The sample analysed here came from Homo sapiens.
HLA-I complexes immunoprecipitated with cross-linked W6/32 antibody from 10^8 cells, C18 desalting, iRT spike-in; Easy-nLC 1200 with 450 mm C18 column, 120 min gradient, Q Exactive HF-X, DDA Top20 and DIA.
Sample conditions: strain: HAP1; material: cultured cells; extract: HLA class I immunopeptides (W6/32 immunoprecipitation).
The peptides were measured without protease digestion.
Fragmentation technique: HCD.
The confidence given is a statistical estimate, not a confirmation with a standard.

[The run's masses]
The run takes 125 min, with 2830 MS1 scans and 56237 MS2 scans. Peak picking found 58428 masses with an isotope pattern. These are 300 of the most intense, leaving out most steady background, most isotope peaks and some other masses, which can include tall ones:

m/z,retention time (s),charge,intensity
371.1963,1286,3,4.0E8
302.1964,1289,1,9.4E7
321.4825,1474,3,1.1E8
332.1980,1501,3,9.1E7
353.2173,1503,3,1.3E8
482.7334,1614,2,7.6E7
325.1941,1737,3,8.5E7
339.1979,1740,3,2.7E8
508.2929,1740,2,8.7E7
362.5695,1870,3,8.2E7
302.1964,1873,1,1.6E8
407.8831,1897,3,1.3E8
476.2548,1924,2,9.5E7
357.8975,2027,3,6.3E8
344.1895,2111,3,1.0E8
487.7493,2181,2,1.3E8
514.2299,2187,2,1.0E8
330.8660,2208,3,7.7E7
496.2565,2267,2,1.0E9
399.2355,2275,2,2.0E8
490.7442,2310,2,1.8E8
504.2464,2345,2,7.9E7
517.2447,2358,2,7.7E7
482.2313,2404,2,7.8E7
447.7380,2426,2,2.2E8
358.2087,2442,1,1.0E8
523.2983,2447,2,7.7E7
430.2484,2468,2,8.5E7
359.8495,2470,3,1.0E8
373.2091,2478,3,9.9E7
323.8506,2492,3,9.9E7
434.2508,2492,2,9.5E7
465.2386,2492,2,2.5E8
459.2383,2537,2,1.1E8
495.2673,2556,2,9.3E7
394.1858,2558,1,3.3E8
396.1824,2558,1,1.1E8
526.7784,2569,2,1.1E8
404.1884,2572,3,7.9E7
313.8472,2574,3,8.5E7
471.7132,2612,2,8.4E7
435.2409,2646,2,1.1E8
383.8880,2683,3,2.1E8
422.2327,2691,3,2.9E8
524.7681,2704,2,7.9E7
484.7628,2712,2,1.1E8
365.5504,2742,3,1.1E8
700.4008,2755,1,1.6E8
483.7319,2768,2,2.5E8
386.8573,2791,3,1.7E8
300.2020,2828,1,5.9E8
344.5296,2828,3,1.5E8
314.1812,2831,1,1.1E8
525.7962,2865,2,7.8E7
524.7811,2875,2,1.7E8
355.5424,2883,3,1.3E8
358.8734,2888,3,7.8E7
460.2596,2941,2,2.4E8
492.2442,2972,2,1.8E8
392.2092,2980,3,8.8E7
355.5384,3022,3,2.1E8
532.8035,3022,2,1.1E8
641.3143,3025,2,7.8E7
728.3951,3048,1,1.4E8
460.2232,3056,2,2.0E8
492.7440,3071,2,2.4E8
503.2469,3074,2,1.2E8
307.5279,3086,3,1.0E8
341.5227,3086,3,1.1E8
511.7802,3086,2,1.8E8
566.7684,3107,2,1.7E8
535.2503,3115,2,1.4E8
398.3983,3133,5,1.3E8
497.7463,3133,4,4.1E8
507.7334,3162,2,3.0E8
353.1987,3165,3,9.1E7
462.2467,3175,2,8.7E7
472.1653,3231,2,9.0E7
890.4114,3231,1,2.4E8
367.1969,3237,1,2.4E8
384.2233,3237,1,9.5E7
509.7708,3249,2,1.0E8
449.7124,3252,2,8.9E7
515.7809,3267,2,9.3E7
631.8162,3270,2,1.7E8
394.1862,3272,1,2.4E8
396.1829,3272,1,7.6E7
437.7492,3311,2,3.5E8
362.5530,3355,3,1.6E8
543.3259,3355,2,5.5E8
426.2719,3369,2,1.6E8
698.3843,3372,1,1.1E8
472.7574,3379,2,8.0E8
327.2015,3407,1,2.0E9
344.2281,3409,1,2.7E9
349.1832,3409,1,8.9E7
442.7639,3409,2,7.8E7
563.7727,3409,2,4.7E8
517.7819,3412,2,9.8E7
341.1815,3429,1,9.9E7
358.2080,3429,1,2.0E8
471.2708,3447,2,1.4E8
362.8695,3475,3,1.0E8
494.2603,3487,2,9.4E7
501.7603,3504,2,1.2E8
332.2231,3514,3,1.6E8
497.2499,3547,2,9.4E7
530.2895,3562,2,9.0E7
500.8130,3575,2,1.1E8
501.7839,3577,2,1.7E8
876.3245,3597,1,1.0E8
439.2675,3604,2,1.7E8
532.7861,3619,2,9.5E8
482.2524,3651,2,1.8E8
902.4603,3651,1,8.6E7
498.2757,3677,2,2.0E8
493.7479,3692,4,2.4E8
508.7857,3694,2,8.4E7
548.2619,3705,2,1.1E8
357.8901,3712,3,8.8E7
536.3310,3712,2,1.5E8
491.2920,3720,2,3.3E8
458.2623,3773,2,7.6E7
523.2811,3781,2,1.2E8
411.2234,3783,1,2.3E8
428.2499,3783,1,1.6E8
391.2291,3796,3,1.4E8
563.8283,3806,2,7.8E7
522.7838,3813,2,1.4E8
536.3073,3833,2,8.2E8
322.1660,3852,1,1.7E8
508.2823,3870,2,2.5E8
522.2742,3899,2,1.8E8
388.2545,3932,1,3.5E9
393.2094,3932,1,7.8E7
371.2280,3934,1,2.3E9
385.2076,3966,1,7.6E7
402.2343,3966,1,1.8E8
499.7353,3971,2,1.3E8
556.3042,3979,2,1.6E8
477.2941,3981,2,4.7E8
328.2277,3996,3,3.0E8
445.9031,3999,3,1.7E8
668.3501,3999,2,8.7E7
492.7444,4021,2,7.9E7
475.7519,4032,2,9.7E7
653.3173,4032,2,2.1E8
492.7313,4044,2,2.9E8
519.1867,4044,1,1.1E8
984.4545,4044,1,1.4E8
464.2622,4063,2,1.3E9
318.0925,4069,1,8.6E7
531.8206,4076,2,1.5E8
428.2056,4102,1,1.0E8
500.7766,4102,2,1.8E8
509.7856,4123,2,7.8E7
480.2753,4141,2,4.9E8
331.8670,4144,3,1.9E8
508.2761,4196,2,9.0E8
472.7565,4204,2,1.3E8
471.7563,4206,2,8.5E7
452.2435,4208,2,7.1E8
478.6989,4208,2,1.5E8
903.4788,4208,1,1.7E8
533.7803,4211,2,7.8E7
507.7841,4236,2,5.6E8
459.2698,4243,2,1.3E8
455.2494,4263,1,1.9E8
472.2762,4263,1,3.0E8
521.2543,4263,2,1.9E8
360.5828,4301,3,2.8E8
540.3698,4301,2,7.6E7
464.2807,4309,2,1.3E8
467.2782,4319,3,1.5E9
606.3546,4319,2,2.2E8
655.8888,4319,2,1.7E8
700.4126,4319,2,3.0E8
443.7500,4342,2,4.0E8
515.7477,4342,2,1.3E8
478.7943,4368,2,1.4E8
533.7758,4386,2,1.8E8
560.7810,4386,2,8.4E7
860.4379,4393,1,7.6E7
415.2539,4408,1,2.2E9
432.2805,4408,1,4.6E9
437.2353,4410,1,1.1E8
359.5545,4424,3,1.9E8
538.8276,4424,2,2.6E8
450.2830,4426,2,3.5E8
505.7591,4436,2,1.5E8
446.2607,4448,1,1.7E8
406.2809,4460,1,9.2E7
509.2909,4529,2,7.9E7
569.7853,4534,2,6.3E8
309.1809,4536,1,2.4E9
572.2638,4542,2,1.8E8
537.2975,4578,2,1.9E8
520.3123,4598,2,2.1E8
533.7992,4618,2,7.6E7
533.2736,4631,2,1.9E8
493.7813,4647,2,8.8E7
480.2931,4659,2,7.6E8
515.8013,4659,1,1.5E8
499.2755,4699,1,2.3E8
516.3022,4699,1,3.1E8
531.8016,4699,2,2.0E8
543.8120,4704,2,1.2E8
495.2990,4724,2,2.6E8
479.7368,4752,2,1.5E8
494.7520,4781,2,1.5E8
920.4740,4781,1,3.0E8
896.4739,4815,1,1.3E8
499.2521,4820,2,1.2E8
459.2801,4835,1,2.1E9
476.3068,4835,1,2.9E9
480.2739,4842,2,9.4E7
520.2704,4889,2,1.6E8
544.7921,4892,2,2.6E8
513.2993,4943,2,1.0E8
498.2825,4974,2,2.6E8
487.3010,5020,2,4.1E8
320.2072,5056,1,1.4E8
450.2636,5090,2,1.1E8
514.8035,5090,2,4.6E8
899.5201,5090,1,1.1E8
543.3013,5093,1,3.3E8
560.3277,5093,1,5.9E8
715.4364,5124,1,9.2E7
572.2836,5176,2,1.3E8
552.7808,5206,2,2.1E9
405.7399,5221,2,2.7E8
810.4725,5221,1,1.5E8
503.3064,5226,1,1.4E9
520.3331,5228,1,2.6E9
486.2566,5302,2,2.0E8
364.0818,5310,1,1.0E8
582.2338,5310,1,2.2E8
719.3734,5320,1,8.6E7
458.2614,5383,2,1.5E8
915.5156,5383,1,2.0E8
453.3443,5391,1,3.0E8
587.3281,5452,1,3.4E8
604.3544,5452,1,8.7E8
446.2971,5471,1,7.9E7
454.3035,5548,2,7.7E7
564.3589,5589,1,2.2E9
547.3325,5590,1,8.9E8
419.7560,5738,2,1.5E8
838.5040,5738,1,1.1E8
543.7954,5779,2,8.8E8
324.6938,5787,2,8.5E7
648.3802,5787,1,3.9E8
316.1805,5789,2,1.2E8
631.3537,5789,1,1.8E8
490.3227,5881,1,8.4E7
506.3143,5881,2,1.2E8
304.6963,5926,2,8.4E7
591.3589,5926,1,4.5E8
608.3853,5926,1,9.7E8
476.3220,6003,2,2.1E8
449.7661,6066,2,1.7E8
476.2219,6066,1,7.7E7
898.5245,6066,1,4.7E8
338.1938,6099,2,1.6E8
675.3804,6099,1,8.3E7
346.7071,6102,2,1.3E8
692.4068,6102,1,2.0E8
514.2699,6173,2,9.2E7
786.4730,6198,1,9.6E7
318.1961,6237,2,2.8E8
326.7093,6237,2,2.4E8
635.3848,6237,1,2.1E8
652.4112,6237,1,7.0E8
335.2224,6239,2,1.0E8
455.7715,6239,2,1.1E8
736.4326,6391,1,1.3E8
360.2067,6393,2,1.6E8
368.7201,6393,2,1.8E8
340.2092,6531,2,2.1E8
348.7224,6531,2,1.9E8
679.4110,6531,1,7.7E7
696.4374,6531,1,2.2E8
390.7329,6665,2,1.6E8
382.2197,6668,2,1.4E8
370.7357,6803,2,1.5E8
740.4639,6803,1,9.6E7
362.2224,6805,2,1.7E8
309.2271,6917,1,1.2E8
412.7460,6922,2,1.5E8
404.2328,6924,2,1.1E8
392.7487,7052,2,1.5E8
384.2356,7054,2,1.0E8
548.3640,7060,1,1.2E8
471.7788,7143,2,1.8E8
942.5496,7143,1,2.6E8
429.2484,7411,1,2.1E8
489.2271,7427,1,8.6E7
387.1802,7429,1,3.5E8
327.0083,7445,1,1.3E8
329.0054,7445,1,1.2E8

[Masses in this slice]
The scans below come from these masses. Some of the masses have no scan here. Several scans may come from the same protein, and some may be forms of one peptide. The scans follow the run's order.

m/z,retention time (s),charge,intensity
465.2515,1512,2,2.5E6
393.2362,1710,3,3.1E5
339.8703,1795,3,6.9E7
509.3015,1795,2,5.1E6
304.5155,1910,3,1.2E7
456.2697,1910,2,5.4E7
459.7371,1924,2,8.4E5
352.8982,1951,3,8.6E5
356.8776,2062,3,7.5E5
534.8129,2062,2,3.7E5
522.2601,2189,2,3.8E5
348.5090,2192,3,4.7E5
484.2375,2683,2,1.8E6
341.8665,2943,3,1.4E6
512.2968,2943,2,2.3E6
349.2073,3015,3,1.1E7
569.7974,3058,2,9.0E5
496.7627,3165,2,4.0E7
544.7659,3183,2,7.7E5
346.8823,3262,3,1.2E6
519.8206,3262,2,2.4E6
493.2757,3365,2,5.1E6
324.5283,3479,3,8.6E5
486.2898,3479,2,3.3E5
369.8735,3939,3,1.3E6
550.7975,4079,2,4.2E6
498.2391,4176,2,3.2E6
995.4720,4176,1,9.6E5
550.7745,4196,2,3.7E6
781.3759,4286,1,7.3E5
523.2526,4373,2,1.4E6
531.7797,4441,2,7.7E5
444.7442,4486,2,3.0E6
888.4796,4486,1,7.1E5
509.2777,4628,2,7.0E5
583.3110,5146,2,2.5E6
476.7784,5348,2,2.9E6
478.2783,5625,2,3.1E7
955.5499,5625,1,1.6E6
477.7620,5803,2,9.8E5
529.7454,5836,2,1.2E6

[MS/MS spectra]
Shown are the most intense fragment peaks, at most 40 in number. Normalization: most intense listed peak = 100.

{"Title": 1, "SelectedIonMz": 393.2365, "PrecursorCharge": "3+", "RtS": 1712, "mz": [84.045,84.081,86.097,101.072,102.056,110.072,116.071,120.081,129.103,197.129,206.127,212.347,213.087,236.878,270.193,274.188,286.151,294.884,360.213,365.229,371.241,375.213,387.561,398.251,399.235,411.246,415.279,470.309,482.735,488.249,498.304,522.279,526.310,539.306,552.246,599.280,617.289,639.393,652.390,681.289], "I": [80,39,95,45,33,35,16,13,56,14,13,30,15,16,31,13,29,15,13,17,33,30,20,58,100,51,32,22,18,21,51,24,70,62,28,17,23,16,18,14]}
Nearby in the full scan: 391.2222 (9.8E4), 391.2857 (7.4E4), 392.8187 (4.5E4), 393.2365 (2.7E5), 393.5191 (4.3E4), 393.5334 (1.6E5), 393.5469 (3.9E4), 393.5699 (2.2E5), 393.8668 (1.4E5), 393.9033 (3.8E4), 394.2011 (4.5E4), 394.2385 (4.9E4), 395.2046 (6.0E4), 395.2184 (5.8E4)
Fragment assignments:
y2 274.19
y3 411.25
y3^2 206.13
y4 539.31
y5 652.39
b2 270.19
b3 398.25
b4 526.31
b5 639.39
y4-NH3 522.28
parent-NH3^3 387.56
Imm-Q-NH3 84.05
Imm-L/I 86.10
Imm-Q 101.07
Imm-H 110.07
Match: RLQQLQHRV 0.99
From: ATP-dependent DNA helicase DDX11 (DDX11, Q96FC9) (or a close relative)
Further peaks fit a co-eluting peptide: REIVETERM[Oxidation]/3 at m/z 393.53, with b2 286.15, b3 399.24, b4 498.30, y4 552.25, y5 681.29

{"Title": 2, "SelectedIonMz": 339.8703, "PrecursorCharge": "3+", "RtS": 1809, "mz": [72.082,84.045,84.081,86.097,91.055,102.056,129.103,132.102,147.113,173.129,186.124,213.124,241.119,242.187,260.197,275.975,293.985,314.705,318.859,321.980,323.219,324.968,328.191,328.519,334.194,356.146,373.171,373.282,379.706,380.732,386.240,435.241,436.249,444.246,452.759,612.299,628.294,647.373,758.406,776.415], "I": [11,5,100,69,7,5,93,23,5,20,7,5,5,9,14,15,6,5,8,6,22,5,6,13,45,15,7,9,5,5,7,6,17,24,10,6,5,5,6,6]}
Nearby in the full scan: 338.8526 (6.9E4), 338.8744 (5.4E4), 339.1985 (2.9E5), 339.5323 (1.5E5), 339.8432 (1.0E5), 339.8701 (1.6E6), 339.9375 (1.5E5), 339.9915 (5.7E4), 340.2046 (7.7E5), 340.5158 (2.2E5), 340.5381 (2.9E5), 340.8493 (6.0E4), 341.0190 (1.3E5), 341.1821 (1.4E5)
Fragment assignments:
y1 132.10
y2 260.20
y3 373.28
y6^2 323.22
y7^2 380.73
b3 373.17
b7 758.41
b7^2 379.71
y2-H2O 242.19
y6-NH3^2 314.71
y8-H2O^2 436.25
b2-NH3 241.12
b3-NH3 356.15
b6-NH3 628.29
b8-NH3^2 435.24
parent-NH3^3 334.19
internal GK 186.12
internal SGKI 386.24
Imm-E-H2O 84.05
Imm-K-NH3 84.08
Imm-L/I 86.10
Imm-E 102.06
Match: KEDSGKIKL 0.99
From: Zinc finger protein AEBP2 (AEBP2, Q6ZN18)

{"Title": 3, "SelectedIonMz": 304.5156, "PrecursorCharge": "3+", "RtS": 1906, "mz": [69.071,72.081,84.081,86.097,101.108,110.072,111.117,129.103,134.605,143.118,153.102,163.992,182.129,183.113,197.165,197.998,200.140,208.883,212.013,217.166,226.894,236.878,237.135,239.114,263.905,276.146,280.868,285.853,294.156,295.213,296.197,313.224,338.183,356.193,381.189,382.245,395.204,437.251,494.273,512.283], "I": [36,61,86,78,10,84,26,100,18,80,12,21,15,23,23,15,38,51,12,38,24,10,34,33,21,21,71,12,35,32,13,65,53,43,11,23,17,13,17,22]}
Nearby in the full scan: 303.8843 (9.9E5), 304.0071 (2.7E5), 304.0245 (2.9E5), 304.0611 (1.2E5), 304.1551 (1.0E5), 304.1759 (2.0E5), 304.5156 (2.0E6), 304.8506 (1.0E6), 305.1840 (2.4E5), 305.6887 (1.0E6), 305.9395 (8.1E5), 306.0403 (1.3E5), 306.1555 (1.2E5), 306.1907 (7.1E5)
Fragment assignments:
y3 356.19
y5 512.28
b2 200.14
b3 313.22
y3-H2O 338.18
y4-H2O 437.25
y5-H2O 494.27
b2-H2O 182.13
b2-NH3 183.11
b3-H2O 295.21
b3-NH3 296.20
b4-H2O 382.25
a1 101.11
internal VH 237.14
internal HT 239.11
internal GVH 294.16
internal SGVH 381.19
internal GVHT 395.20
Imm-V 72.08
Imm-K-NH3 84.08
Imm-L/I 86.10
Imm-H 110.07
Match: KAISGVHTV 0.99
From: Eukaryotic translation initiation factor 2 subunit 3 (EIF2S3, P41091) (or a close relative)

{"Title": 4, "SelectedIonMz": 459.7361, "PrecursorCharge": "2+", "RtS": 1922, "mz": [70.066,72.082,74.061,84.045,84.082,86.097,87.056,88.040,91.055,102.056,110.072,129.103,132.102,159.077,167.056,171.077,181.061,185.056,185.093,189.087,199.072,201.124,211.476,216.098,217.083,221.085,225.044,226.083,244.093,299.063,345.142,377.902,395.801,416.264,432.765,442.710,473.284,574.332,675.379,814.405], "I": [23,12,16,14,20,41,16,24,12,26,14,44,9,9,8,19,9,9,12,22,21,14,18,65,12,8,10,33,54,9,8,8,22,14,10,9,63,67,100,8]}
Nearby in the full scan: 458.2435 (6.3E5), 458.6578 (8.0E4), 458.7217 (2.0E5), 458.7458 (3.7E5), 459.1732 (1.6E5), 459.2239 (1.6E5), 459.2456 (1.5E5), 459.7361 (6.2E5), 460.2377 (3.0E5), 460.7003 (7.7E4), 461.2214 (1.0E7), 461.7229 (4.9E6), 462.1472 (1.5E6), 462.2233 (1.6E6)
Fragment assignments:
y1 132.10
y4 416.26
y5 473.28
y6 574.33
y7 675.38
b2 244.09
b3 345.14
b2-H2O 226.08
a1 87.06
a2 216.10
internal TG 159.08
Imm-T 74.06
Imm-E-H2O 84.05
Imm-L/I 86.10
Imm-E 102.06
Match: NETTGGARL 0.99
From: Adhesion G-protein coupled receptor V1 (ADGRV1, Q8WXG9)

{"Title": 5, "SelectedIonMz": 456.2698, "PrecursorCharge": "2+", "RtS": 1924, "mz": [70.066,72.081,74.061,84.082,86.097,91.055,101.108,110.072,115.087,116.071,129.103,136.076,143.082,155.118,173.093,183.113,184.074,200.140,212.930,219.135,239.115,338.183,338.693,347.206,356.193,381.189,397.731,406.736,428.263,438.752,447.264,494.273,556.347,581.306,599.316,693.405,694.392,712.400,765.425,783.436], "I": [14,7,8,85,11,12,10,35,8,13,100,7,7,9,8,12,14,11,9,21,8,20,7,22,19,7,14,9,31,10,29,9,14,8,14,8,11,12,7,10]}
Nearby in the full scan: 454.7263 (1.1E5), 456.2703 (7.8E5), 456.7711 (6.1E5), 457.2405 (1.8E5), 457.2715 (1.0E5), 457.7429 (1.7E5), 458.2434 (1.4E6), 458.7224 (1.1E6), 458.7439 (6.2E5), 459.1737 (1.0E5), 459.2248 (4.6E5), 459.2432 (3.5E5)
Fragment assignments:
y2 219.14
y3 356.19
y6 599.32
y7 712.40
y8 783.44
b2 200.14
b6 556.35
b7 693.41
b7^2 347.21
b8^2 397.73
y3-H2O 338.18
y5-H2O 494.27
y6-H2O 581.31
y7-H2O 694.39
y8-H2O 765.43
b2-NH3 183.11
b7-NH3^2 338.69
a1 101.11
parent-H2O^2 447.26
internal HT 239.12
internal SGVH 381.19
Imm-V 72.08
Imm-T 74.06
Imm-K-NH3 84.08
Imm-L/I 86.10
Imm-H 110.07
Match: KAISGVHTV 0.99
From: Eukaryotic translation initiation factor 2 subunit 3 (EIF2S3, P41091) (or a close relative)

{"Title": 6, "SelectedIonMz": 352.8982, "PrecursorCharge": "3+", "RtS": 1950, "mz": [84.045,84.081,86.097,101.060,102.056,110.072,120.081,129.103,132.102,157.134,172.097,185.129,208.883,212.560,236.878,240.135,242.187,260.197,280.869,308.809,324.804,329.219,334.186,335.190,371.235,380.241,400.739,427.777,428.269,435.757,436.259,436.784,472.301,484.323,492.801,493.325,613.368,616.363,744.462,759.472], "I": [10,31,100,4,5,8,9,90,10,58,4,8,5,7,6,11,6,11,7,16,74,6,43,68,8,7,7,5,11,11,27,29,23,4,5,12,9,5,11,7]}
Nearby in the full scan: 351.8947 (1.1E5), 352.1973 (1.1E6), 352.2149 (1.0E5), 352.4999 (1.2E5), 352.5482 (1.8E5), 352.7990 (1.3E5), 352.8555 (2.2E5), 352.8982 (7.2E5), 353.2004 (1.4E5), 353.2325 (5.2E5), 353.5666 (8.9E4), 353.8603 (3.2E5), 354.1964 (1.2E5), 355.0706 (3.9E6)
Fragment assignments:
y1 132.10
y2 260.20
y5 616.36
y6 744.46
y7^2 436.78
y8^2 493.33
y8^3 329.22
b2 185.13
y2-H2O 242.19
y7-H2O^2 427.78
y7-NH3^2 428.27
y8-H2O^2 484.32
a2 157.13
Imm-E-H2O 84.05
Imm-K-NH3 84.08
Imm-L/I 86.10
Imm-E 102.06
Match: ALKKNLEKI 0.98
From: Centromere protein H (CENPH, Q9H3R5)

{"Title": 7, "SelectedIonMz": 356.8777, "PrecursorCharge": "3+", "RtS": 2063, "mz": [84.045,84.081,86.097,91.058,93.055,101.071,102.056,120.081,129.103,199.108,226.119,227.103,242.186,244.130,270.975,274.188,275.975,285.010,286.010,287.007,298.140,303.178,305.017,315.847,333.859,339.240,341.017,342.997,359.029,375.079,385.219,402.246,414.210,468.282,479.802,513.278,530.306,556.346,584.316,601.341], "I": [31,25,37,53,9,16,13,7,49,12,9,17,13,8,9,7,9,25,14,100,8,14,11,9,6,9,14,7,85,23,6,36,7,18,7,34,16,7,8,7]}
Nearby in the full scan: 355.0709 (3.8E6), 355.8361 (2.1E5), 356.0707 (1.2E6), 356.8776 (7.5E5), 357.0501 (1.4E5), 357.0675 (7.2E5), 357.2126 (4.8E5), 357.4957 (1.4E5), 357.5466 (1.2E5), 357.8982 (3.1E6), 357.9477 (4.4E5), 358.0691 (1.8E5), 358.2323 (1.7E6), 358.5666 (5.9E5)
Fragment assignments:
y2 274.19
y3 402.25
y4 530.31
y5 601.34
b2 242.19
b3 339.24
b4 468.28
y3-NH3 385.22
y4-NH3 513.28
y5-NH3 584.32
internal PEA 298.14
Imm-E-H2O 84.05
Imm-K-NH3 84.08
Imm-L/I 86.10
Imm-Q 101.07
Imm-E 102.06
Match: KLPEAQQRV 0.99
From: Rho guanine nucleotide exchange factor 7 (ARHGEF7, Q14155)

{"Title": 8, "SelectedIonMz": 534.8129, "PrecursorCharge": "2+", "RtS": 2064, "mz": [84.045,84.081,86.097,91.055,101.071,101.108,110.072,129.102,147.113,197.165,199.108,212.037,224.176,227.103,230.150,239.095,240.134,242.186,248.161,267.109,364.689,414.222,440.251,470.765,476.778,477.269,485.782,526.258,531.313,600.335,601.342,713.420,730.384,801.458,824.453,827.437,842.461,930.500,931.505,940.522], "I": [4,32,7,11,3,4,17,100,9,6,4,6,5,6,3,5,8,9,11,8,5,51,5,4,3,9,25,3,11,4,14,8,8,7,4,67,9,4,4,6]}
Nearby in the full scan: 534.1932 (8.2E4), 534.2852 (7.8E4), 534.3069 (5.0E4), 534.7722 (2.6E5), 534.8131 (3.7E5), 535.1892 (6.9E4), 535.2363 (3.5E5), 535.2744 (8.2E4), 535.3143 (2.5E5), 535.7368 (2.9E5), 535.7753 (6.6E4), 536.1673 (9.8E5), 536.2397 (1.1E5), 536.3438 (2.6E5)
Fragment assignments:
y5 601.34
y6 730.38
y7 827.44
y7^2 414.22
y8 940.52
y8^2 470.77
b2 242.19
b2-H2O 224.18
a1 101.11
Imm-E-H2O 84.05
Imm-K-NH3 84.08
Imm-L/I 86.10
Imm-Q 101.07
Match: KLPEAQQRV 0.99
From: Rho guanine nucleotide exchange factor 7 (ARHGEF7, Q14155)

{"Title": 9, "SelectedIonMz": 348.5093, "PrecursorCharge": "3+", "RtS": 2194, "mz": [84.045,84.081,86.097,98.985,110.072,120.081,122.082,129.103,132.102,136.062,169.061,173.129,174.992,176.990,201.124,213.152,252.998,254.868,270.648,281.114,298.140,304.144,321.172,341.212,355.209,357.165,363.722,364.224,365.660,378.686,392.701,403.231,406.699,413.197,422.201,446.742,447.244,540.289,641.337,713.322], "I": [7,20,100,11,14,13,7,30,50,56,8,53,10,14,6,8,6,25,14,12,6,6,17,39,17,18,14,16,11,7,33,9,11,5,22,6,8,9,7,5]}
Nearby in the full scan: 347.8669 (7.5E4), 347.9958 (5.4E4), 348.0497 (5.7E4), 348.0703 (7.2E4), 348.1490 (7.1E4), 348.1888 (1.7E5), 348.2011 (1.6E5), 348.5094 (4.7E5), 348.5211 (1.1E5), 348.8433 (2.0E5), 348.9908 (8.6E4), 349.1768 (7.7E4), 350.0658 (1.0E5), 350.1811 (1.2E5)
Fragment assignments:
y1 132.10
y3 403.23
y4 540.29
y4^2 270.65
y5 641.34
y5^2 321.17
y6^2 378.69
y7^2 422.20
b2 201.12
y7-H2O^2 413.20
a2 173.13
Imm-L/I 86.10
Imm-H 110.07
Match: SLSDTHDRL 0.99
From: DNA repair and recombination protein RAD54-like (RAD54L, Q92698)

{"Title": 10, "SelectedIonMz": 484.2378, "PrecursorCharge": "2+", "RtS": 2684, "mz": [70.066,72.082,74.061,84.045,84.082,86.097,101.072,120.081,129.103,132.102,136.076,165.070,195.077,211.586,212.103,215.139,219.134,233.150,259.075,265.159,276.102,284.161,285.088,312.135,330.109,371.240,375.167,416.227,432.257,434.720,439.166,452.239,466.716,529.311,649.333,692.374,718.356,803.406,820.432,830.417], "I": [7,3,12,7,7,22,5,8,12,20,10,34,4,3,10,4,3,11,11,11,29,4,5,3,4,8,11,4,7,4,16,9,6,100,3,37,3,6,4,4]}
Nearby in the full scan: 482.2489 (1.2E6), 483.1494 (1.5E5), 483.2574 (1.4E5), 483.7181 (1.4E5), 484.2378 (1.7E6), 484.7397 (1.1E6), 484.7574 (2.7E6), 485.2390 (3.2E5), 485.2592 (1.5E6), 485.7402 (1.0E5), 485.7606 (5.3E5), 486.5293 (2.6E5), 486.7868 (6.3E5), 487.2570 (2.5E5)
Fragment assignments:
y1 132.10
y2 219.13
y4 432.26
y5 529.31
y5^2 265.16
y6 692.37
y7 820.43
b2 276.10
b3 439.17
y7-NH3 803.41
b2-CH4SO 212.10
b2-NH3 259.08
b3-CH4SO 375.17
parent-CH4SO^2 452.24
Imm-P 70.07
Imm-Q-NH3 84.05
Imm-L/I 86.10
Imm-Q 101.07
Imm-Y 136.08
Match: M[Oxidation]QYPGRSL 0.99
From: ATP-dependent RNA helicase DDX24 (DDX24, Q9GZR7)

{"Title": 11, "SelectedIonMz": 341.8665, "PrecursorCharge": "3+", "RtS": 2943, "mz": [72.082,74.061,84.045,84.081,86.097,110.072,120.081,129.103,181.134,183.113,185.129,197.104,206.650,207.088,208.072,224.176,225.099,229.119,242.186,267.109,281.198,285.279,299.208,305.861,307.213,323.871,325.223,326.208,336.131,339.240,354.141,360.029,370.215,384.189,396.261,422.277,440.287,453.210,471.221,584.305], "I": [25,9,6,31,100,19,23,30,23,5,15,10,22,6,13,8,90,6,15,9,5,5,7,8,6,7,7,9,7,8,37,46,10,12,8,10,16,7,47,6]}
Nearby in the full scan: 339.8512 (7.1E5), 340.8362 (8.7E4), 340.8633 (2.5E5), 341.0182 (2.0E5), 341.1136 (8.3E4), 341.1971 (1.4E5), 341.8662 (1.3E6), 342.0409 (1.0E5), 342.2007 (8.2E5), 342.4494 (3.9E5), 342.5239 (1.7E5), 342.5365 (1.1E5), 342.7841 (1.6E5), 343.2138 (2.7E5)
Fragment assignments:
y3 384.19
y4 471.22
y5 584.31
b2 242.19
b4 440.29
y2-H2O 229.12
y4-H2O 453.21
b2-H2O 224.18
b3-H2O 325.22
b3-NH3 326.21
b4-H2O 422.28
internal SHE-H2O 336.13
internal SHE 354.14
Imm-V 72.08
Imm-T 74.06
Imm-E-H2O 84.05
Imm-K-NH3 84.08
Imm-L/I 86.10
Imm-H 110.07
Match: KLTPLSHEV 0.99
From: Eukaryotic translation initiation factor 2 subunit 3 (EIF2S3, P41091) (or a close relative)

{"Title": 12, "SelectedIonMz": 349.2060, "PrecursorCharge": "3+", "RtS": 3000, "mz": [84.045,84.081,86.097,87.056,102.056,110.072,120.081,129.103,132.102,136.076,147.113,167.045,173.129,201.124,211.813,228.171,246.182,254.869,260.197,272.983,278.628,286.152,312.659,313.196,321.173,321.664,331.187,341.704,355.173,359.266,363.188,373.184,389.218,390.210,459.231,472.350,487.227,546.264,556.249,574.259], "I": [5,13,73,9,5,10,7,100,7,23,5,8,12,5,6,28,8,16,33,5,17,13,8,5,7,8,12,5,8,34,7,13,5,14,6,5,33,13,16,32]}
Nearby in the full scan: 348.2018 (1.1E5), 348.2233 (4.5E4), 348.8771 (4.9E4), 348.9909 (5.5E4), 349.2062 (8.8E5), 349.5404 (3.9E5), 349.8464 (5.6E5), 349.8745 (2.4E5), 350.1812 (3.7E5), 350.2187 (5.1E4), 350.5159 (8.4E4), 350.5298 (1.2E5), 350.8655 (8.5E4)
Fragment assignments:
y1 132.10
y2 260.20
y3 359.27
y4 472.35
b2 286.15
b3 373.18
b4 487.23
b5 574.26
b3-H2O 355.17
b5-H2O 556.25
b5-H2O^2 278.63
a4 459.23
a5 546.26
internal SI-CO 173.13
internal SI 201.12
internal VK 228.17
Imm-E-H2O 84.05
Imm-K-NH3 84.08
Imm-L/I 86.10
Imm-N 87.06
Imm-E 102.06
Match: RESNSIVKI 0.99
From: Coatomer subunit beta' (COPB2, P35606)

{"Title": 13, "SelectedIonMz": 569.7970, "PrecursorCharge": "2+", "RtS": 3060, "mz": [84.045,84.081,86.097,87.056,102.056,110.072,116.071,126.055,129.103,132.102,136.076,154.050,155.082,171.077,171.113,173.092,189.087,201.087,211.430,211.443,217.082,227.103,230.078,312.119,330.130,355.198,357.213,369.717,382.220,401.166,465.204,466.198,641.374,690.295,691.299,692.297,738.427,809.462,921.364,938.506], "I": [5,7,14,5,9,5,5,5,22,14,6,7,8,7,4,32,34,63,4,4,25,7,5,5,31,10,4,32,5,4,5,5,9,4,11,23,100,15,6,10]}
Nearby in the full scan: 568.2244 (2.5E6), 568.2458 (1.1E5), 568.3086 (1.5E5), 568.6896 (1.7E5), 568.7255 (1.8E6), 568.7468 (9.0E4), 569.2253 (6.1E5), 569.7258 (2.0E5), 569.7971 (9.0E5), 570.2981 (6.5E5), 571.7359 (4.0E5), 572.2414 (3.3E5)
Fragment assignments:
y1 132.10
y3 357.21
y6 641.37
y7 738.43
y7^2 369.72
y8 809.46
y9 938.51
b2 201.09
b3 330.13
b4 401.17
b3-H2O 312.12
a2 173.09
internal PG 155.08
internal RPQ 382.22
Imm-E-H2O 84.05
Imm-L/I 86.10
Imm-E 102.06
Match: AEEAPGARPQL 0.99
From: Epiplakin (EPPK1, P58107)

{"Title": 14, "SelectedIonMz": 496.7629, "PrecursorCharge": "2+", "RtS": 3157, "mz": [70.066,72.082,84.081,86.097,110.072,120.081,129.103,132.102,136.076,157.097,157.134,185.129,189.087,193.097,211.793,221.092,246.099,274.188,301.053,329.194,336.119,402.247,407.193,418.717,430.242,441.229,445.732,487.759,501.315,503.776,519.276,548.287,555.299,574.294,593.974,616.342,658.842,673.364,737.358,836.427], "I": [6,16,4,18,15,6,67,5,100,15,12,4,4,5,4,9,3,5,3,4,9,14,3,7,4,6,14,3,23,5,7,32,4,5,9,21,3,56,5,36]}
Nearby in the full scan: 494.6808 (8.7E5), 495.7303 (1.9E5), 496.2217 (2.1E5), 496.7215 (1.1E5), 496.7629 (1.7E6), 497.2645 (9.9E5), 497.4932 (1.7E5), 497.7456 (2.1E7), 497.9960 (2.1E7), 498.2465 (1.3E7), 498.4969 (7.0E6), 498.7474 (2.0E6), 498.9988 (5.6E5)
Fragment assignments:
y2 274.19
y3 402.25
y4 501.32
y5 616.34
y6 673.36
y7 836.43
y7^2 418.72
b2 157.10
a2 129.10
parent-H2O^2 487.76
internal YG-CO 193.10
internal YG 221.09
internal YGD 336.12
Imm-V 72.08
Imm-Y 136.08
Match: GVYGDVQRV 0.99
From: Polypyrimidine tract-binding protein 1 (PTBP1, P26599) (or a close relative)

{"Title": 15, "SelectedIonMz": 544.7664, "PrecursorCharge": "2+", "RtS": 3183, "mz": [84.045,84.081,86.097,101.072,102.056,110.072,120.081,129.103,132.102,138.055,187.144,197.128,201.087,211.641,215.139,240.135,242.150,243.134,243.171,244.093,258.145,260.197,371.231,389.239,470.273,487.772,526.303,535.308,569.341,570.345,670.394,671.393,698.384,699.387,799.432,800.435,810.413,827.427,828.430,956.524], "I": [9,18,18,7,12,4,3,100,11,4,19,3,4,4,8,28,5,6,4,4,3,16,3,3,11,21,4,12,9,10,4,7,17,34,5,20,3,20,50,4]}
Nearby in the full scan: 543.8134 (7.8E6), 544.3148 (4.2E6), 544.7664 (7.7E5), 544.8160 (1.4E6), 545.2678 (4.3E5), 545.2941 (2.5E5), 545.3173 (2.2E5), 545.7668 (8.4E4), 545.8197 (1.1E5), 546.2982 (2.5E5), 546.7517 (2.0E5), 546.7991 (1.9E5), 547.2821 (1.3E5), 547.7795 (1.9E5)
Fragment assignments:
y1 132.10
b2 215.14
y2-H2O 242.15
y2-NH3 243.13
b2-H2O 197.13
a2 187.14
Imm-E-H2O 84.05
Imm-L/I 86.10
Imm-Q 101.07
Imm-E 102.06
Match: TLDQENQQL 0.65 or none of these 0.35
From: Kinesin-like protein KIFC1 (KIFC1, Q9BW19), if the peptide is right
Further peaks fit a co-eluting peptide: RLAEVEEKL/2 at m/z 543.81, with y2 260.20, y3 389.24, b4 470.27, b5 569.34, b6 698.38, b7 827.43

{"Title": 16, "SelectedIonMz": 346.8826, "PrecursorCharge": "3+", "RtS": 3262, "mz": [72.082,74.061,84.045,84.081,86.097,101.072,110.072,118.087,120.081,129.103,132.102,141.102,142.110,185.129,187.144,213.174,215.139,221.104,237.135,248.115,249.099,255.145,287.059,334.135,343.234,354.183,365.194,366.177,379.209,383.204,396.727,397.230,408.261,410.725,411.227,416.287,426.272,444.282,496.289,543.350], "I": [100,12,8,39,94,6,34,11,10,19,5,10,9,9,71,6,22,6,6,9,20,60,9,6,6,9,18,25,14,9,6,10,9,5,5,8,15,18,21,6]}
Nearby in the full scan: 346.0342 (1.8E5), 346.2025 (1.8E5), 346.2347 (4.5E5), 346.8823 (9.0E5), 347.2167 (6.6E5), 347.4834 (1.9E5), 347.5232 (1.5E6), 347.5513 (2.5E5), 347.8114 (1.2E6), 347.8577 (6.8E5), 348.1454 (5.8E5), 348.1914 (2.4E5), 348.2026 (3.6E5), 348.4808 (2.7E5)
Fragment assignments:
y1 118.09
y2 255.15
y3 383.20
y4 496.29
b3 343.23
b4 444.28
b5 543.35
y2-H2O 237.14
y3-H2O 365.19
y3-NH3 366.18
b4-H2O 426.27
a4 416.29
internal IT-CO 187.14
internal IT 215.14
internal IQH 379.21
Imm-V 72.08
Imm-T 74.06
Imm-Q-NH3 84.05
Imm-K-NH3 84.08
Imm-L/I 86.10
Imm-Q 101.07
Imm-H 110.07
Match: KITTVIQHV 0.99
From: Centromere protein H (CENPH, Q9H3R5)

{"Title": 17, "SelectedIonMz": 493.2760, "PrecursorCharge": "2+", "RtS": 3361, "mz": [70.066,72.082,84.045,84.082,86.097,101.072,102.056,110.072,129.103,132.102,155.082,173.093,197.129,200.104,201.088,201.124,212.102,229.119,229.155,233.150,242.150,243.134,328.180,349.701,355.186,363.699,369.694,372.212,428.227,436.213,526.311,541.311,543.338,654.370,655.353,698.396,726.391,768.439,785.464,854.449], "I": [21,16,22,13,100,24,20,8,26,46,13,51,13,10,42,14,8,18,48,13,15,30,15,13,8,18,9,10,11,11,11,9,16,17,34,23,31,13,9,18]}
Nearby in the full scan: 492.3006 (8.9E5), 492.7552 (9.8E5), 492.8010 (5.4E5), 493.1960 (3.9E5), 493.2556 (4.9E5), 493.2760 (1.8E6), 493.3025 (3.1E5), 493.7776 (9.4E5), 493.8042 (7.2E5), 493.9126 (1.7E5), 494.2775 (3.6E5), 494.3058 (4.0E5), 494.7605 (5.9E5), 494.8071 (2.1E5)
Fragment assignments:
y1 132.10
y7 785.46
b2 201.09
b4 428.23
b5 541.31
b6 655.35
b6^2 328.18
b7 726.39
b7^2 363.70
b8 854.45
y2-H2O 242.15
y2-NH3 243.13
y7-NH3 768.44
b7-NH3^2 355.19
a2 173.09
a7 698.40
internal AQ 200.10
Imm-E-H2O 84.05
Imm-L/I 86.10
Imm-Q 101.07
Imm-E 102.06
Match: AEARINAQL 0.99
From: Dephospho-CoA kinase domain-containing protein (DCAKD, Q8WVC6)

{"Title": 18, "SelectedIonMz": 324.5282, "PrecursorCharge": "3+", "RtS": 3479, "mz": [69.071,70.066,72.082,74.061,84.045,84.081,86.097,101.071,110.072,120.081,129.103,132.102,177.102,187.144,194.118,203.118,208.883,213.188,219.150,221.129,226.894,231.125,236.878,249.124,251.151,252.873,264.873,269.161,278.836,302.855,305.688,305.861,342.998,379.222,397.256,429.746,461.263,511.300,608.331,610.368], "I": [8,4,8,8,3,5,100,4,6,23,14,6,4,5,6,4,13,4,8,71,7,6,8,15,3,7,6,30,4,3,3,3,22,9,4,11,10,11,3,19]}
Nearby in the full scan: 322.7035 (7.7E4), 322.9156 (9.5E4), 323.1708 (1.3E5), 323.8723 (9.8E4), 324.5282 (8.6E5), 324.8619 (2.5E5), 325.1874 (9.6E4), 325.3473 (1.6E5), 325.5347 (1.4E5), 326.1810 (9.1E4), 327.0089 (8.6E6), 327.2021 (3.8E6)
Fragment assignments:
y1 132.10
y2 269.16
y3 397.26
y4 511.30
y5 610.37
y5^2 305.69
y6^2 379.22
y7^2 429.75
y2-H2O 251.15
a2 187.14
internal TF-CO 221.13
internal TF 249.12
Imm-V 72.08
Imm-T 74.06
Imm-K-NH3 84.08
Imm-L/I 86.10
Imm-H 110.07
Imm-F 120.08
Match: ITFVNKHL 0.99
From: Beta-parvin (PARVB, Q9HBI1) (or a close relative)

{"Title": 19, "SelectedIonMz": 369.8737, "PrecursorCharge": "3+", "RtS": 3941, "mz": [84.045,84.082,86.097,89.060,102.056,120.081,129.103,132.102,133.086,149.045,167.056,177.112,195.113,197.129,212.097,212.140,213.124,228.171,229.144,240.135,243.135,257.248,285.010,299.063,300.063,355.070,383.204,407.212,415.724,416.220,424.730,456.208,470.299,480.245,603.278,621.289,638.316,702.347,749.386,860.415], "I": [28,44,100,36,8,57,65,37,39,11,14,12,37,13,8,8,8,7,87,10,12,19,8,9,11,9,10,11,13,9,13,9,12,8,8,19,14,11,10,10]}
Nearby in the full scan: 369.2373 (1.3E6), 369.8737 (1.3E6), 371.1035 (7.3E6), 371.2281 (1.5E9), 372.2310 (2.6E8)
Fragment assignments:
y1 132.10
b5 621.29
b6 749.39
b7^2 424.73
y2-NH3 243.14
y4-NH3 470.30
b2-H2O 240.14
b4-H2O 456.21
b5-H2O 603.28
b7-H2O^2 415.72
b7-NH3^2 416.22
b8-NH3^2 480.25
Imm-E-H2O 84.05
Imm-K-NH3 84.08
Imm-L/I 86.10
Imm-E 102.06
Imm-F 120.08
Match: KEESFKVQL 0.99
From: Adhesion G-protein coupled receptor V1 (ADGRV1, Q8WXG9)

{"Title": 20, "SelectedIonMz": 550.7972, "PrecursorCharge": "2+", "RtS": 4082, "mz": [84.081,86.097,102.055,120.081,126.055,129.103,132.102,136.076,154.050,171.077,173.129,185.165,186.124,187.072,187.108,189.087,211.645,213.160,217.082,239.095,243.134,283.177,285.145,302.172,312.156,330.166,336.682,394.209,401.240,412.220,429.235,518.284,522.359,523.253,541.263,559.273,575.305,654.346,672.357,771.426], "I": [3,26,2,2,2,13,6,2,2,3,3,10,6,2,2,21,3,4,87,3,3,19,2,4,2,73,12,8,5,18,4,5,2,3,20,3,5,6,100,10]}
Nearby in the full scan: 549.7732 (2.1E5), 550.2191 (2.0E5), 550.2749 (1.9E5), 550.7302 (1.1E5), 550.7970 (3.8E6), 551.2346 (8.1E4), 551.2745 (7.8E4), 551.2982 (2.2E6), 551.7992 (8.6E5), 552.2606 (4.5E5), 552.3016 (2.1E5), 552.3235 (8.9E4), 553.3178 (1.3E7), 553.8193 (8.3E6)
Fragment assignments:
y1 132.10
y4 518.28
y5 575.31
y6 672.36
y6^2 336.68
y7 771.43
b2 217.08
b3 330.17
b4 429.24
y2-H2O 243.13
y6-H2O 654.35
b3-H2O 312.16
a2 189.09
a3 302.17
a4 401.24
internal LV-CO 185.17
internal GK 186.12
internal LV 213.16
internal PGK 283.18
internal PGKE 412.22
internal PGKEE 541.26
Imm-K-NH3 84.08
Imm-L/I 86.10
Imm-E 102.06
Match: SELVPGKEEL 0.98
From: Eukaryotic translation initiation factor 2D (EIF2D, P41214)

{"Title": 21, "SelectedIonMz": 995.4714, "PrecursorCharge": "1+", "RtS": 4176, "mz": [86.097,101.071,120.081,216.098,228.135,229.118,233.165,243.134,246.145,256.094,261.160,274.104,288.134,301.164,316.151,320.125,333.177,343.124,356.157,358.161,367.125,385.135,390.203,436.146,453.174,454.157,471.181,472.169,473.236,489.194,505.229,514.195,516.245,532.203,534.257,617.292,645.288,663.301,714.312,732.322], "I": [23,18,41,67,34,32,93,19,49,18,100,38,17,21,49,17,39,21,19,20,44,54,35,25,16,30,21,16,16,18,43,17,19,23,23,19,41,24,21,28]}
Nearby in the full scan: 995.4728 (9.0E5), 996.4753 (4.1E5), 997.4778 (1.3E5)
Fragment assignments:
y2 246.15
y3 333.18
b2 261.16
b3 390.20
b4 505.23
b6 663.30
y2-H2O 228.14
y5-H2O 473.24
b6-H2O 645.29
b7-H2O 732.32
a2 233.17
internal SQ 216.10
internal LE 243.13
internal DGT-H2O 256.09
internal DGT 274.10
internal LED 358.16
Imm-L/I 86.10
Imm-Q 101.07
Imm-F 120.08
Match: FLEDGTSQV 0.99
From: MAP7 domain-containing protein 3 (MAP7D3, Q8IWC1)

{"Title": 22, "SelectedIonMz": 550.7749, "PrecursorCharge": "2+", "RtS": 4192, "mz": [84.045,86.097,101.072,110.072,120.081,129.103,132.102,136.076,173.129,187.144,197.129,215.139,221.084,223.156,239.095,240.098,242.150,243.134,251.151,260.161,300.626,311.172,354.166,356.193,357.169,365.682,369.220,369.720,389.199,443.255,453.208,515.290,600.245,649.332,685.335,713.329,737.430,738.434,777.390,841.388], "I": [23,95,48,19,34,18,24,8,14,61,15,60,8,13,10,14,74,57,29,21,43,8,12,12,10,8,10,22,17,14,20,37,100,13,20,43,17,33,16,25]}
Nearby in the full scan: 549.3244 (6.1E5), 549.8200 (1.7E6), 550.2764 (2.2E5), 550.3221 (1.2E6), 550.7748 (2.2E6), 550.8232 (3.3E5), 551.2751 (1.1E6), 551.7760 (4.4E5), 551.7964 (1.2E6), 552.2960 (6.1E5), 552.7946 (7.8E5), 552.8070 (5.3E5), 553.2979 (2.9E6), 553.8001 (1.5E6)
Fragment assignments:
y1 132.10
y2 260.16
b2 251.15
b4 453.21
b5 600.25
b5^2 300.63
b6 713.33
b6^2 357.17
b7 841.39
y2-H2O 242.15
y2-NH3 243.13
b6-CH4SO 649.33
b7-CH4SO 777.39
a2 223.16
a6 685.34
Imm-Q-NH3 84.05
Imm-L/I 86.10
Imm-Q 101.07
Imm-H 110.07
Match: HLSDM[Oxidation]LQQL 0.99
From: Serine/threonine-protein kinase PLK1 (PLK1, P53350)

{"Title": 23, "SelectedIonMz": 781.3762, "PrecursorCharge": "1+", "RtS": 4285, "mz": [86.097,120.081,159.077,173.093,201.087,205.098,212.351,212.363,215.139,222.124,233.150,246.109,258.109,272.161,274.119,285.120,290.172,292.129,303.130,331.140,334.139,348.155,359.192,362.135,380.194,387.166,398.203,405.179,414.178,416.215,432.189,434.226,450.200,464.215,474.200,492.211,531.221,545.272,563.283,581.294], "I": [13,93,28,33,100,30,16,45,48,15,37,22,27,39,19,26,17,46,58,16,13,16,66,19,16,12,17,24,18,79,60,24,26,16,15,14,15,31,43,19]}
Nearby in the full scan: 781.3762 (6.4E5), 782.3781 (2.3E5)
Fragment assignments:
y2 233.15
y3 290.17
y5 434.23
y6 581.29
b2 201.09
b3 348.16
b4 405.18
b5 492.21
y2-H2O 215.14
y3-H2O 272.16
y4-H2O 359.19
y5-H2O 416.22
y6-H2O 563.28
b4-H2O 387.17
b5-H2O 474.20
b6-H2O 531.22
a2 173.09
a5 464.22
internal GT 159.08
internal FG 205.10
internal SGT 246.11
internal FGS-H2O 274.12
internal FGS 292.13
internal GSGT 303.13
internal EFG 334.14
Imm-L/I 86.10
Imm-F 120.08
Match: AEFGSGTL 0.99
From: Epiplakin (EPPK1, P58107)

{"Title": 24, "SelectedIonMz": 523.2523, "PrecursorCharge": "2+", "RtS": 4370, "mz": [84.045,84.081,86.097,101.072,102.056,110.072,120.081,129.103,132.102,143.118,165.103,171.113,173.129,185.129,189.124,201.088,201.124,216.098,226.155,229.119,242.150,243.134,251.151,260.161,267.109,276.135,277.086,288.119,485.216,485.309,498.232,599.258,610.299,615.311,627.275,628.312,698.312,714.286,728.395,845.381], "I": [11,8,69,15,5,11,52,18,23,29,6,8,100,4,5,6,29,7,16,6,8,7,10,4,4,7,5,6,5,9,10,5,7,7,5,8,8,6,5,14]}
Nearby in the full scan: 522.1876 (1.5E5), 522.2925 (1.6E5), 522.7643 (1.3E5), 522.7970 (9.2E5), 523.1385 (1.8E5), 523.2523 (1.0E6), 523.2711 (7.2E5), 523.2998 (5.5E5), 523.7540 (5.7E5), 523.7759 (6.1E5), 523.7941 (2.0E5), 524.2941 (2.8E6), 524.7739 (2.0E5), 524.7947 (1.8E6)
Fragment assignments:
y1 132.10
y4 498.23
y5 627.28
y6 698.31
y7 845.38
b2 201.12
y2-H2O 229.12
a2 173.13
internal AE 201.09
internal EH 267.11
internal FAEH 485.22
Imm-E-H2O 84.05
Imm-L/I 86.10
Imm-E 102.06
Imm-H 110.07
Imm-F 120.08
Match: SLFAEHNDL 0.99
From: Eukaryotic translation initiation factor 2 subunit 3 (EIF2S3, P41091) (or a close relative)

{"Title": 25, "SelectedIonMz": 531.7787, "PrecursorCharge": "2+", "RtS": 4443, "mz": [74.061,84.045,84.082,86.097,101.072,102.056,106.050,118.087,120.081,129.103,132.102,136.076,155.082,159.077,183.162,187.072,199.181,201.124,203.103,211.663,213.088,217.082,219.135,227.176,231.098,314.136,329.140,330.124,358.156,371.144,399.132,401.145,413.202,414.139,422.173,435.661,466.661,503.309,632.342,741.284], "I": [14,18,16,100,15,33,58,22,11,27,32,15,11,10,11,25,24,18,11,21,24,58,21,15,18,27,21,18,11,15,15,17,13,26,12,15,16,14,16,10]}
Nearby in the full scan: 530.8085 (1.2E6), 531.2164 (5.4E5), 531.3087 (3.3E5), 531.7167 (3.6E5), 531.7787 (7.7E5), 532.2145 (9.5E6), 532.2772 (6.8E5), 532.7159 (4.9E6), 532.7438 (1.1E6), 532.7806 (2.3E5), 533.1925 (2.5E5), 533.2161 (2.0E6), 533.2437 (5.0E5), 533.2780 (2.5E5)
Fragment assignments:
y1 118.09
y2 219.14
b5 632.34
y2-H2O 201.12
y4-H2O 413.20
internal PDT 314.14
Imm-T 74.06
Imm-Q-NH3 84.05
Imm-K-NH3 84.08
Imm-L/I 86.10
Imm-Q 101.07
Imm-F 120.08
Match: KLDFQPDTV 0.85 or none of these 0.15
From: UPF0606 protein KIAA1549 (KIAA1549, Q9HCM3)

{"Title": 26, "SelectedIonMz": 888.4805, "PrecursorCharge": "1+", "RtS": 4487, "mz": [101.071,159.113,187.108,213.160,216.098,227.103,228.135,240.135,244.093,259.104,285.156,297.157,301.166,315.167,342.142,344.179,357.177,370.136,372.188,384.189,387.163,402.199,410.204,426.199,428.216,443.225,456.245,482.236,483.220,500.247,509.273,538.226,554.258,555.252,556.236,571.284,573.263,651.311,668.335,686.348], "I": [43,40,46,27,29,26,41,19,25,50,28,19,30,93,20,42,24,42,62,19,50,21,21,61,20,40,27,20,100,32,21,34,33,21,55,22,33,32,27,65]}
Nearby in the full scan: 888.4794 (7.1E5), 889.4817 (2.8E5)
Fragment assignments:
b2 187.11
b3 315.17
b4 402.20
b6 573.26
b7 686.35
b4-H2O 384.19
b6-H2O 555.25
b6-NH3 556.24
b7-H2O 668.34
a2 159.11
internal SGN 259.10
internal GNL 285.16
internal VQSG 372.19
internal QSGN 387.16
Imm-Q 101.07
Match: SVQSGNLAL 0.90
From: Polypyrimidine tract-binding protein 1 (PTBP1, P26599)

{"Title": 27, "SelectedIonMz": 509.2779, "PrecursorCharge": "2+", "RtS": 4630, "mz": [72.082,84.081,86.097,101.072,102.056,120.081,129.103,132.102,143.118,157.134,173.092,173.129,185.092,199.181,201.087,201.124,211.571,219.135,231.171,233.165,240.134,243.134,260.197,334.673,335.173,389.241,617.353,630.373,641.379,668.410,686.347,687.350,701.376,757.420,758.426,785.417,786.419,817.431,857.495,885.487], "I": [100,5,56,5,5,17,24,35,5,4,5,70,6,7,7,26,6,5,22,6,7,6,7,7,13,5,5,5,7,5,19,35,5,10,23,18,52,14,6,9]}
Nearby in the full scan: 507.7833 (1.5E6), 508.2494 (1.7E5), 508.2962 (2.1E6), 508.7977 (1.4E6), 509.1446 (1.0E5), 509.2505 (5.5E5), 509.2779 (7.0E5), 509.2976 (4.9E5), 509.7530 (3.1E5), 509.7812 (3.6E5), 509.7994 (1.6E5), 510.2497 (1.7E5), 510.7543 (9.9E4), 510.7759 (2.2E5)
Fragment assignments:
y1 132.10
y2 260.20
y3 389.24
y5 617.35
y7 817.43
b2 201.12
a2 173.13
Imm-K-NH3 84.08
Imm-L/I 86.10
Imm-E 102.06
Match: SLAELDEKI 0.95
From: MAP3K12-binding inhibitory protein 1 (MBIP, Q9NS73)

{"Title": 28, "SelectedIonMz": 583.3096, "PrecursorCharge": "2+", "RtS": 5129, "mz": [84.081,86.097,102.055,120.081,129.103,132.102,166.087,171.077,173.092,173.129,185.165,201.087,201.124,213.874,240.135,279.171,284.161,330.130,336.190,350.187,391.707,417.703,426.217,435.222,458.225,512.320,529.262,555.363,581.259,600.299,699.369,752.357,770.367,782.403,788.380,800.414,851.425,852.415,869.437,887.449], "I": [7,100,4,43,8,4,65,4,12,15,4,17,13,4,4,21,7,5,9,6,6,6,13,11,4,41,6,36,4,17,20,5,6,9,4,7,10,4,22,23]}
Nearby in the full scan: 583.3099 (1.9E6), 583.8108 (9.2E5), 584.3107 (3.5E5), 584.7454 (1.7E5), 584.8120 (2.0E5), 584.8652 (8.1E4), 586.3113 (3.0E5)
Fragment assignments:
y1 166.09
y2 279.17
b2 201.09
b3 330.13
b4 458.23
b5 529.26
b6 600.30
b7 699.37
b7^2 350.19
b8 800.41
b9 887.45
b8-H2O 782.40
b8-H2O^2 391.71
b9-H2O 869.44
b9-H2O^2 435.22
a2 173.09
internal VT-CO 173.13
internal VT 201.12
Imm-K-NH3 84.08
Imm-L/I 86.10
Imm-E 102.06
Imm-F 120.08
Match: AEEKAAVTSLF 0.99
From: Hemoglobin fetal subunit beta (P02081, Bos taurus) (or a close relative), a common contaminant

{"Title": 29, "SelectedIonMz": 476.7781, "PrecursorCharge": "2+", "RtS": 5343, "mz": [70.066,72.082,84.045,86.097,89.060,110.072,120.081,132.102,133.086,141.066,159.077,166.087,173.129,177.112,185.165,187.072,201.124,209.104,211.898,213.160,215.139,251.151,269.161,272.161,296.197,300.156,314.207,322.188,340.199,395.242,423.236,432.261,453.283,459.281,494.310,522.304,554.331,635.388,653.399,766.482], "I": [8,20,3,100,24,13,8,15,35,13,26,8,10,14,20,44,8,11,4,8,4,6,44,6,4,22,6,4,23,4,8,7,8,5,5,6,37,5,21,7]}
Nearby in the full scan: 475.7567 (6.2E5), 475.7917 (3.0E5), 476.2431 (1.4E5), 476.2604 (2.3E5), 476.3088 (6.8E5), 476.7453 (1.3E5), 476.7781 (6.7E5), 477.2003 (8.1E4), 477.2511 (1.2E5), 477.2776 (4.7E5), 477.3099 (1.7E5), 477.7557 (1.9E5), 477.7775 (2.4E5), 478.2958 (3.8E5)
Fragment assignments:
y1 132.10
y2 269.16
y3 340.20
y4 453.28
y5 554.33
y6 653.40
y7 766.48
b2 187.07
b3 300.16
y2-H2O 251.15
y3-H2O 322.19
y6-H2O 635.39
a2 159.08
a3 272.16
internal VT-CO 173.13
internal IV-CO 185.17
internal VT 201.12
internal AH 209.10
internal IV 213.16
internal TI 215.14
internal IVT-H2O 296.20
internal IVT 314.21
internal TIAH 423.24
Imm-V 72.08
Imm-E-H2O 84.05
Imm-L/I 86.10
Imm-H 110.07
Match: GEIVTIAHL 0.99
From: Coatomer subunit beta' (COPB2, P35606)

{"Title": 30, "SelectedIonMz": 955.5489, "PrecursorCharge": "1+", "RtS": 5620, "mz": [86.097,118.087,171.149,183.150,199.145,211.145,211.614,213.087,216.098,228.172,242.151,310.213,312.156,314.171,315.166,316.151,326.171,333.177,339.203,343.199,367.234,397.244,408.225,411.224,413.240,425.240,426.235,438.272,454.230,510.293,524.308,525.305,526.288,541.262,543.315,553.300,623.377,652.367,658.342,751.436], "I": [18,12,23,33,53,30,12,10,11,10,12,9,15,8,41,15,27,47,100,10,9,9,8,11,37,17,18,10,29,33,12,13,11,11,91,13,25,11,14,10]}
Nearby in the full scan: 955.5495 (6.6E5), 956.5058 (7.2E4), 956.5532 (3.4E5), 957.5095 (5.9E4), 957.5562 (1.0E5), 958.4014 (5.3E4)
Fragment assignments:
y1 118.09
y3 333.18
y5 543.32
y6 658.34
b2 199.15
b4 413.24
b5 510.29
b6 623.38
b7 751.44
y3-H2O 315.17
y5-H2O 525.31
y5-NH3 526.29
a2 171.15
internal PI-CO 183.15
internal PI 211.15
internal DP 213.09
internal QS 216.10
internal IQ 242.15
internal VDP 312.16
internal VVD 314.17
internal DPI 326.17
internal PIQ 339.20
internal VVDP 411.22
internal VDPI 425.24
internal PIQS 426.24
internal DPIQ 454.23
Imm-L/I 86.10
Match: VVVDPIQSV 0.99
From: 26S proteasome non-ATPase regulatory subunit 14 (PSMD14, O00487)

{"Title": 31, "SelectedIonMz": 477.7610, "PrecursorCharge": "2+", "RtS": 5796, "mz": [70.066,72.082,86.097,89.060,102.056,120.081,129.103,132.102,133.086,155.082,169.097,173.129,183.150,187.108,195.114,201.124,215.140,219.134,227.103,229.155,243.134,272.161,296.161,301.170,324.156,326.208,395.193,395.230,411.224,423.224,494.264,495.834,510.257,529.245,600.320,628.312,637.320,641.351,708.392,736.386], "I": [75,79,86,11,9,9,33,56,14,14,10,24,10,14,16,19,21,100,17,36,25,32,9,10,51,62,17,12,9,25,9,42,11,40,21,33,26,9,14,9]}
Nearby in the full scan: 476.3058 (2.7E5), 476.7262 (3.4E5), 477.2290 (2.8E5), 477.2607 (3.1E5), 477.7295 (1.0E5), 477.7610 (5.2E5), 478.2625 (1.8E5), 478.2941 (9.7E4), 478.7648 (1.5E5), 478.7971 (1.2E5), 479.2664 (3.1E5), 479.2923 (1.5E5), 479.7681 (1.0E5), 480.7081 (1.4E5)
Fragment assignments:
y1 132.10
y2 219.13
y6 641.35
b2 243.13
b4 411.22
b6 637.32
b7 736.39
y2-H2O 201.12
b3-H2O 296.16
a2 215.14
a7 708.39
internal AP 169.10
internal VS 187.11
internal PP 195.11
internal PE 227.10
internal PPE 324.16
internal EAPP 395.19
internal PPEV 423.22
internal PPEVS 510.26
Imm-P 70.07
Imm-V 72.08
Imm-L/I 86.10
Imm-E 102.06
Match: LEAPPEVSL 0.99
From: MAP7 domain-containing protein 3 (MAP7D3, Q8IWC1)

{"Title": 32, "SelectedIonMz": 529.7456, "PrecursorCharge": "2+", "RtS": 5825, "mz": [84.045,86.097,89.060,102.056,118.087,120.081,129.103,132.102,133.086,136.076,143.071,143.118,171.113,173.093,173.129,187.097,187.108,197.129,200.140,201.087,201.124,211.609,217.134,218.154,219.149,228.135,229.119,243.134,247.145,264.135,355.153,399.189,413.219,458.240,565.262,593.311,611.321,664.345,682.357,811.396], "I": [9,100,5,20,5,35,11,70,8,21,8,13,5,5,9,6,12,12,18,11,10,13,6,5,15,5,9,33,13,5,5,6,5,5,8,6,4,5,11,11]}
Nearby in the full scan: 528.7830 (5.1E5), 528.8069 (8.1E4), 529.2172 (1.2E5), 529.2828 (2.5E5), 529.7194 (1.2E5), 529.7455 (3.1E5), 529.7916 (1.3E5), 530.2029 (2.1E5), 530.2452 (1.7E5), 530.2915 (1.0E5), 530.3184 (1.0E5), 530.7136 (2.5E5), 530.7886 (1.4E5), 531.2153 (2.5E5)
Fragment assignments: none
Match: no reliable match

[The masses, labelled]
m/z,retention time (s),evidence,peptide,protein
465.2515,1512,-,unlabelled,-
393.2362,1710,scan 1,RLQQLQHRV,DDX11 (or a close relative)
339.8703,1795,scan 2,KEDSGKIKL,AEBP2
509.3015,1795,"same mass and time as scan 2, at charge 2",KEDSGKIKL,AEBP2
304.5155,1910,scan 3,KAISGVHTV,EIF2S3 (or a close relative)
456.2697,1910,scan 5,KAISGVHTV,EIF2S3 (or a close relative)
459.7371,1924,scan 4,NETTGGARL,ADGRV1
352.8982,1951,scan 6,ALKKNLEKI,CENPH
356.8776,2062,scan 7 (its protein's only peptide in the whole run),KLPEAQQRV,ARHGEF7 (rests on one peptide)
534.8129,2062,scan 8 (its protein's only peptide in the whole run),KLPEAQQRV,ARHGEF7 (rests on one peptide)
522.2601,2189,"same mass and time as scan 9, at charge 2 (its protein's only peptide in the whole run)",SLSDTHDRL,RAD54L (rests on one peptide)
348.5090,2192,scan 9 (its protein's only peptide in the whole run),SLSDTHDRL,RAD54L (rests on one peptide)
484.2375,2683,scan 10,M[Oxidation]QYPGRSL,DDX24
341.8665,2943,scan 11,KLTPLSHEV,EIF2S3 (or a close relative)
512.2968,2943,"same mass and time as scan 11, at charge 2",KLTPLSHEV,EIF2S3 (or a close relative)
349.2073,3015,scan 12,RESNSIVKI,COPB2
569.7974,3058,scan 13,AEEAPGARPQL,EPPK1
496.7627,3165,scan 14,GVYGDVQRV,PTBP1 (or a close relative)
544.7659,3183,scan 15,TLDQENQQL (uncertain),"KIFC1, if the peptide is right"
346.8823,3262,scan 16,KITTVIQHV,CENPH
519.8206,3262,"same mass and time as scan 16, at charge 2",KITTVIQHV,CENPH
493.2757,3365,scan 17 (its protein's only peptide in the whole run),AEARINAQL,DCAKD (rests on one peptide)
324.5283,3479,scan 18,ITFVNKHL,PARVB (or a close relative)
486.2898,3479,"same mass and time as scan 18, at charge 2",ITFVNKHL,PARVB (or a close relative)
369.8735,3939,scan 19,KEESFKVQL,ADGRV1
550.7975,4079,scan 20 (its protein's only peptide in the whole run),SELVPGKEEL,EIF2D (rests on one peptide)
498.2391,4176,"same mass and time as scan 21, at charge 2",FLEDGTSQV,MAP7D3
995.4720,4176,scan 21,FLEDGTSQV,MAP7D3
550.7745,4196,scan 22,HLSDM[Oxidation]LQQL,PLK1
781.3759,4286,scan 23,AEFGSGTL,EPPK1
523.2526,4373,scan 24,SLFAEHNDL,EIF2S3 (or a close relative)
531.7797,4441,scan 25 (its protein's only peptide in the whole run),KLDFQPDTV,KIAA1549 (rests on one peptide)
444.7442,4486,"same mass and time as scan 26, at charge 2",SVQSGNLAL,PTBP1
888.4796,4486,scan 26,SVQSGNLAL,PTBP1
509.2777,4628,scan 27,SLAELDEKI,MBIP
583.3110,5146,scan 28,AEEKAAVTSLF,"Hemoglobin fetal subunit beta (P02081) of Bos taurus (or a close relative), a contaminant"
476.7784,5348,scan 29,GEIVTIAHL,COPB2
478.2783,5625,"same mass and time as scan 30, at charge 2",VVVDPIQSV,PSMD14
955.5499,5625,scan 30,VVVDPIQSV,PSMD14
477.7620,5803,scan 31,LEAPPEVSL,MAP7D3
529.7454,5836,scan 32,unlabelled,-

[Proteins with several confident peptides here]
- Scans 3, 5, 11 and 24: 3 peptides of Eukaryotic translation initiation factor 2 subunit 3 (EIF2S3, P41091). These scans cover residues 27-35, 59-67 and 320-328 of its 472 residues. Each could also come from a close relative.
- Scans 4 and 19: 2 peptides of Adhesion G-protein coupled receptor V1 (ADGRV1, Q8WXG9). These scans cover residues 2207-2215 and 3617-3625 of its 6306 residues.
- Scans 6 and 16: 2 peptides of Centromere protein H (CENPH, Q9H3R5). These scans cover residues 111-119 and 207-215 of its 247 residues.
- Scans 12 and 29: 2 peptides of Coatomer subunit beta' (COPB2, P35606). These scans cover residues 406-414 and 549-557 of its 906 residues.
- Scans 13 and 23: 2 peptides of Epiplakin (EPPK1, P58107). These scans cover residues 2555-2562 and 2578-2588 of its 5088 residues.
- Scans 14 and 26: 2 peptides of Polypyrimidine tract-binding protein 1 (PTBP1, P26599). These scans cover residues 156-164 and 385-393 of its 557 residues. 1 of the peptides could also come from a close relative.
- Scans 21 and 31: 2 peptides of MAP7 domain-containing protein 3 (MAP7D3, Q8IWC1). These scans cover residues 390-398 and 790-798 of its 876 residues.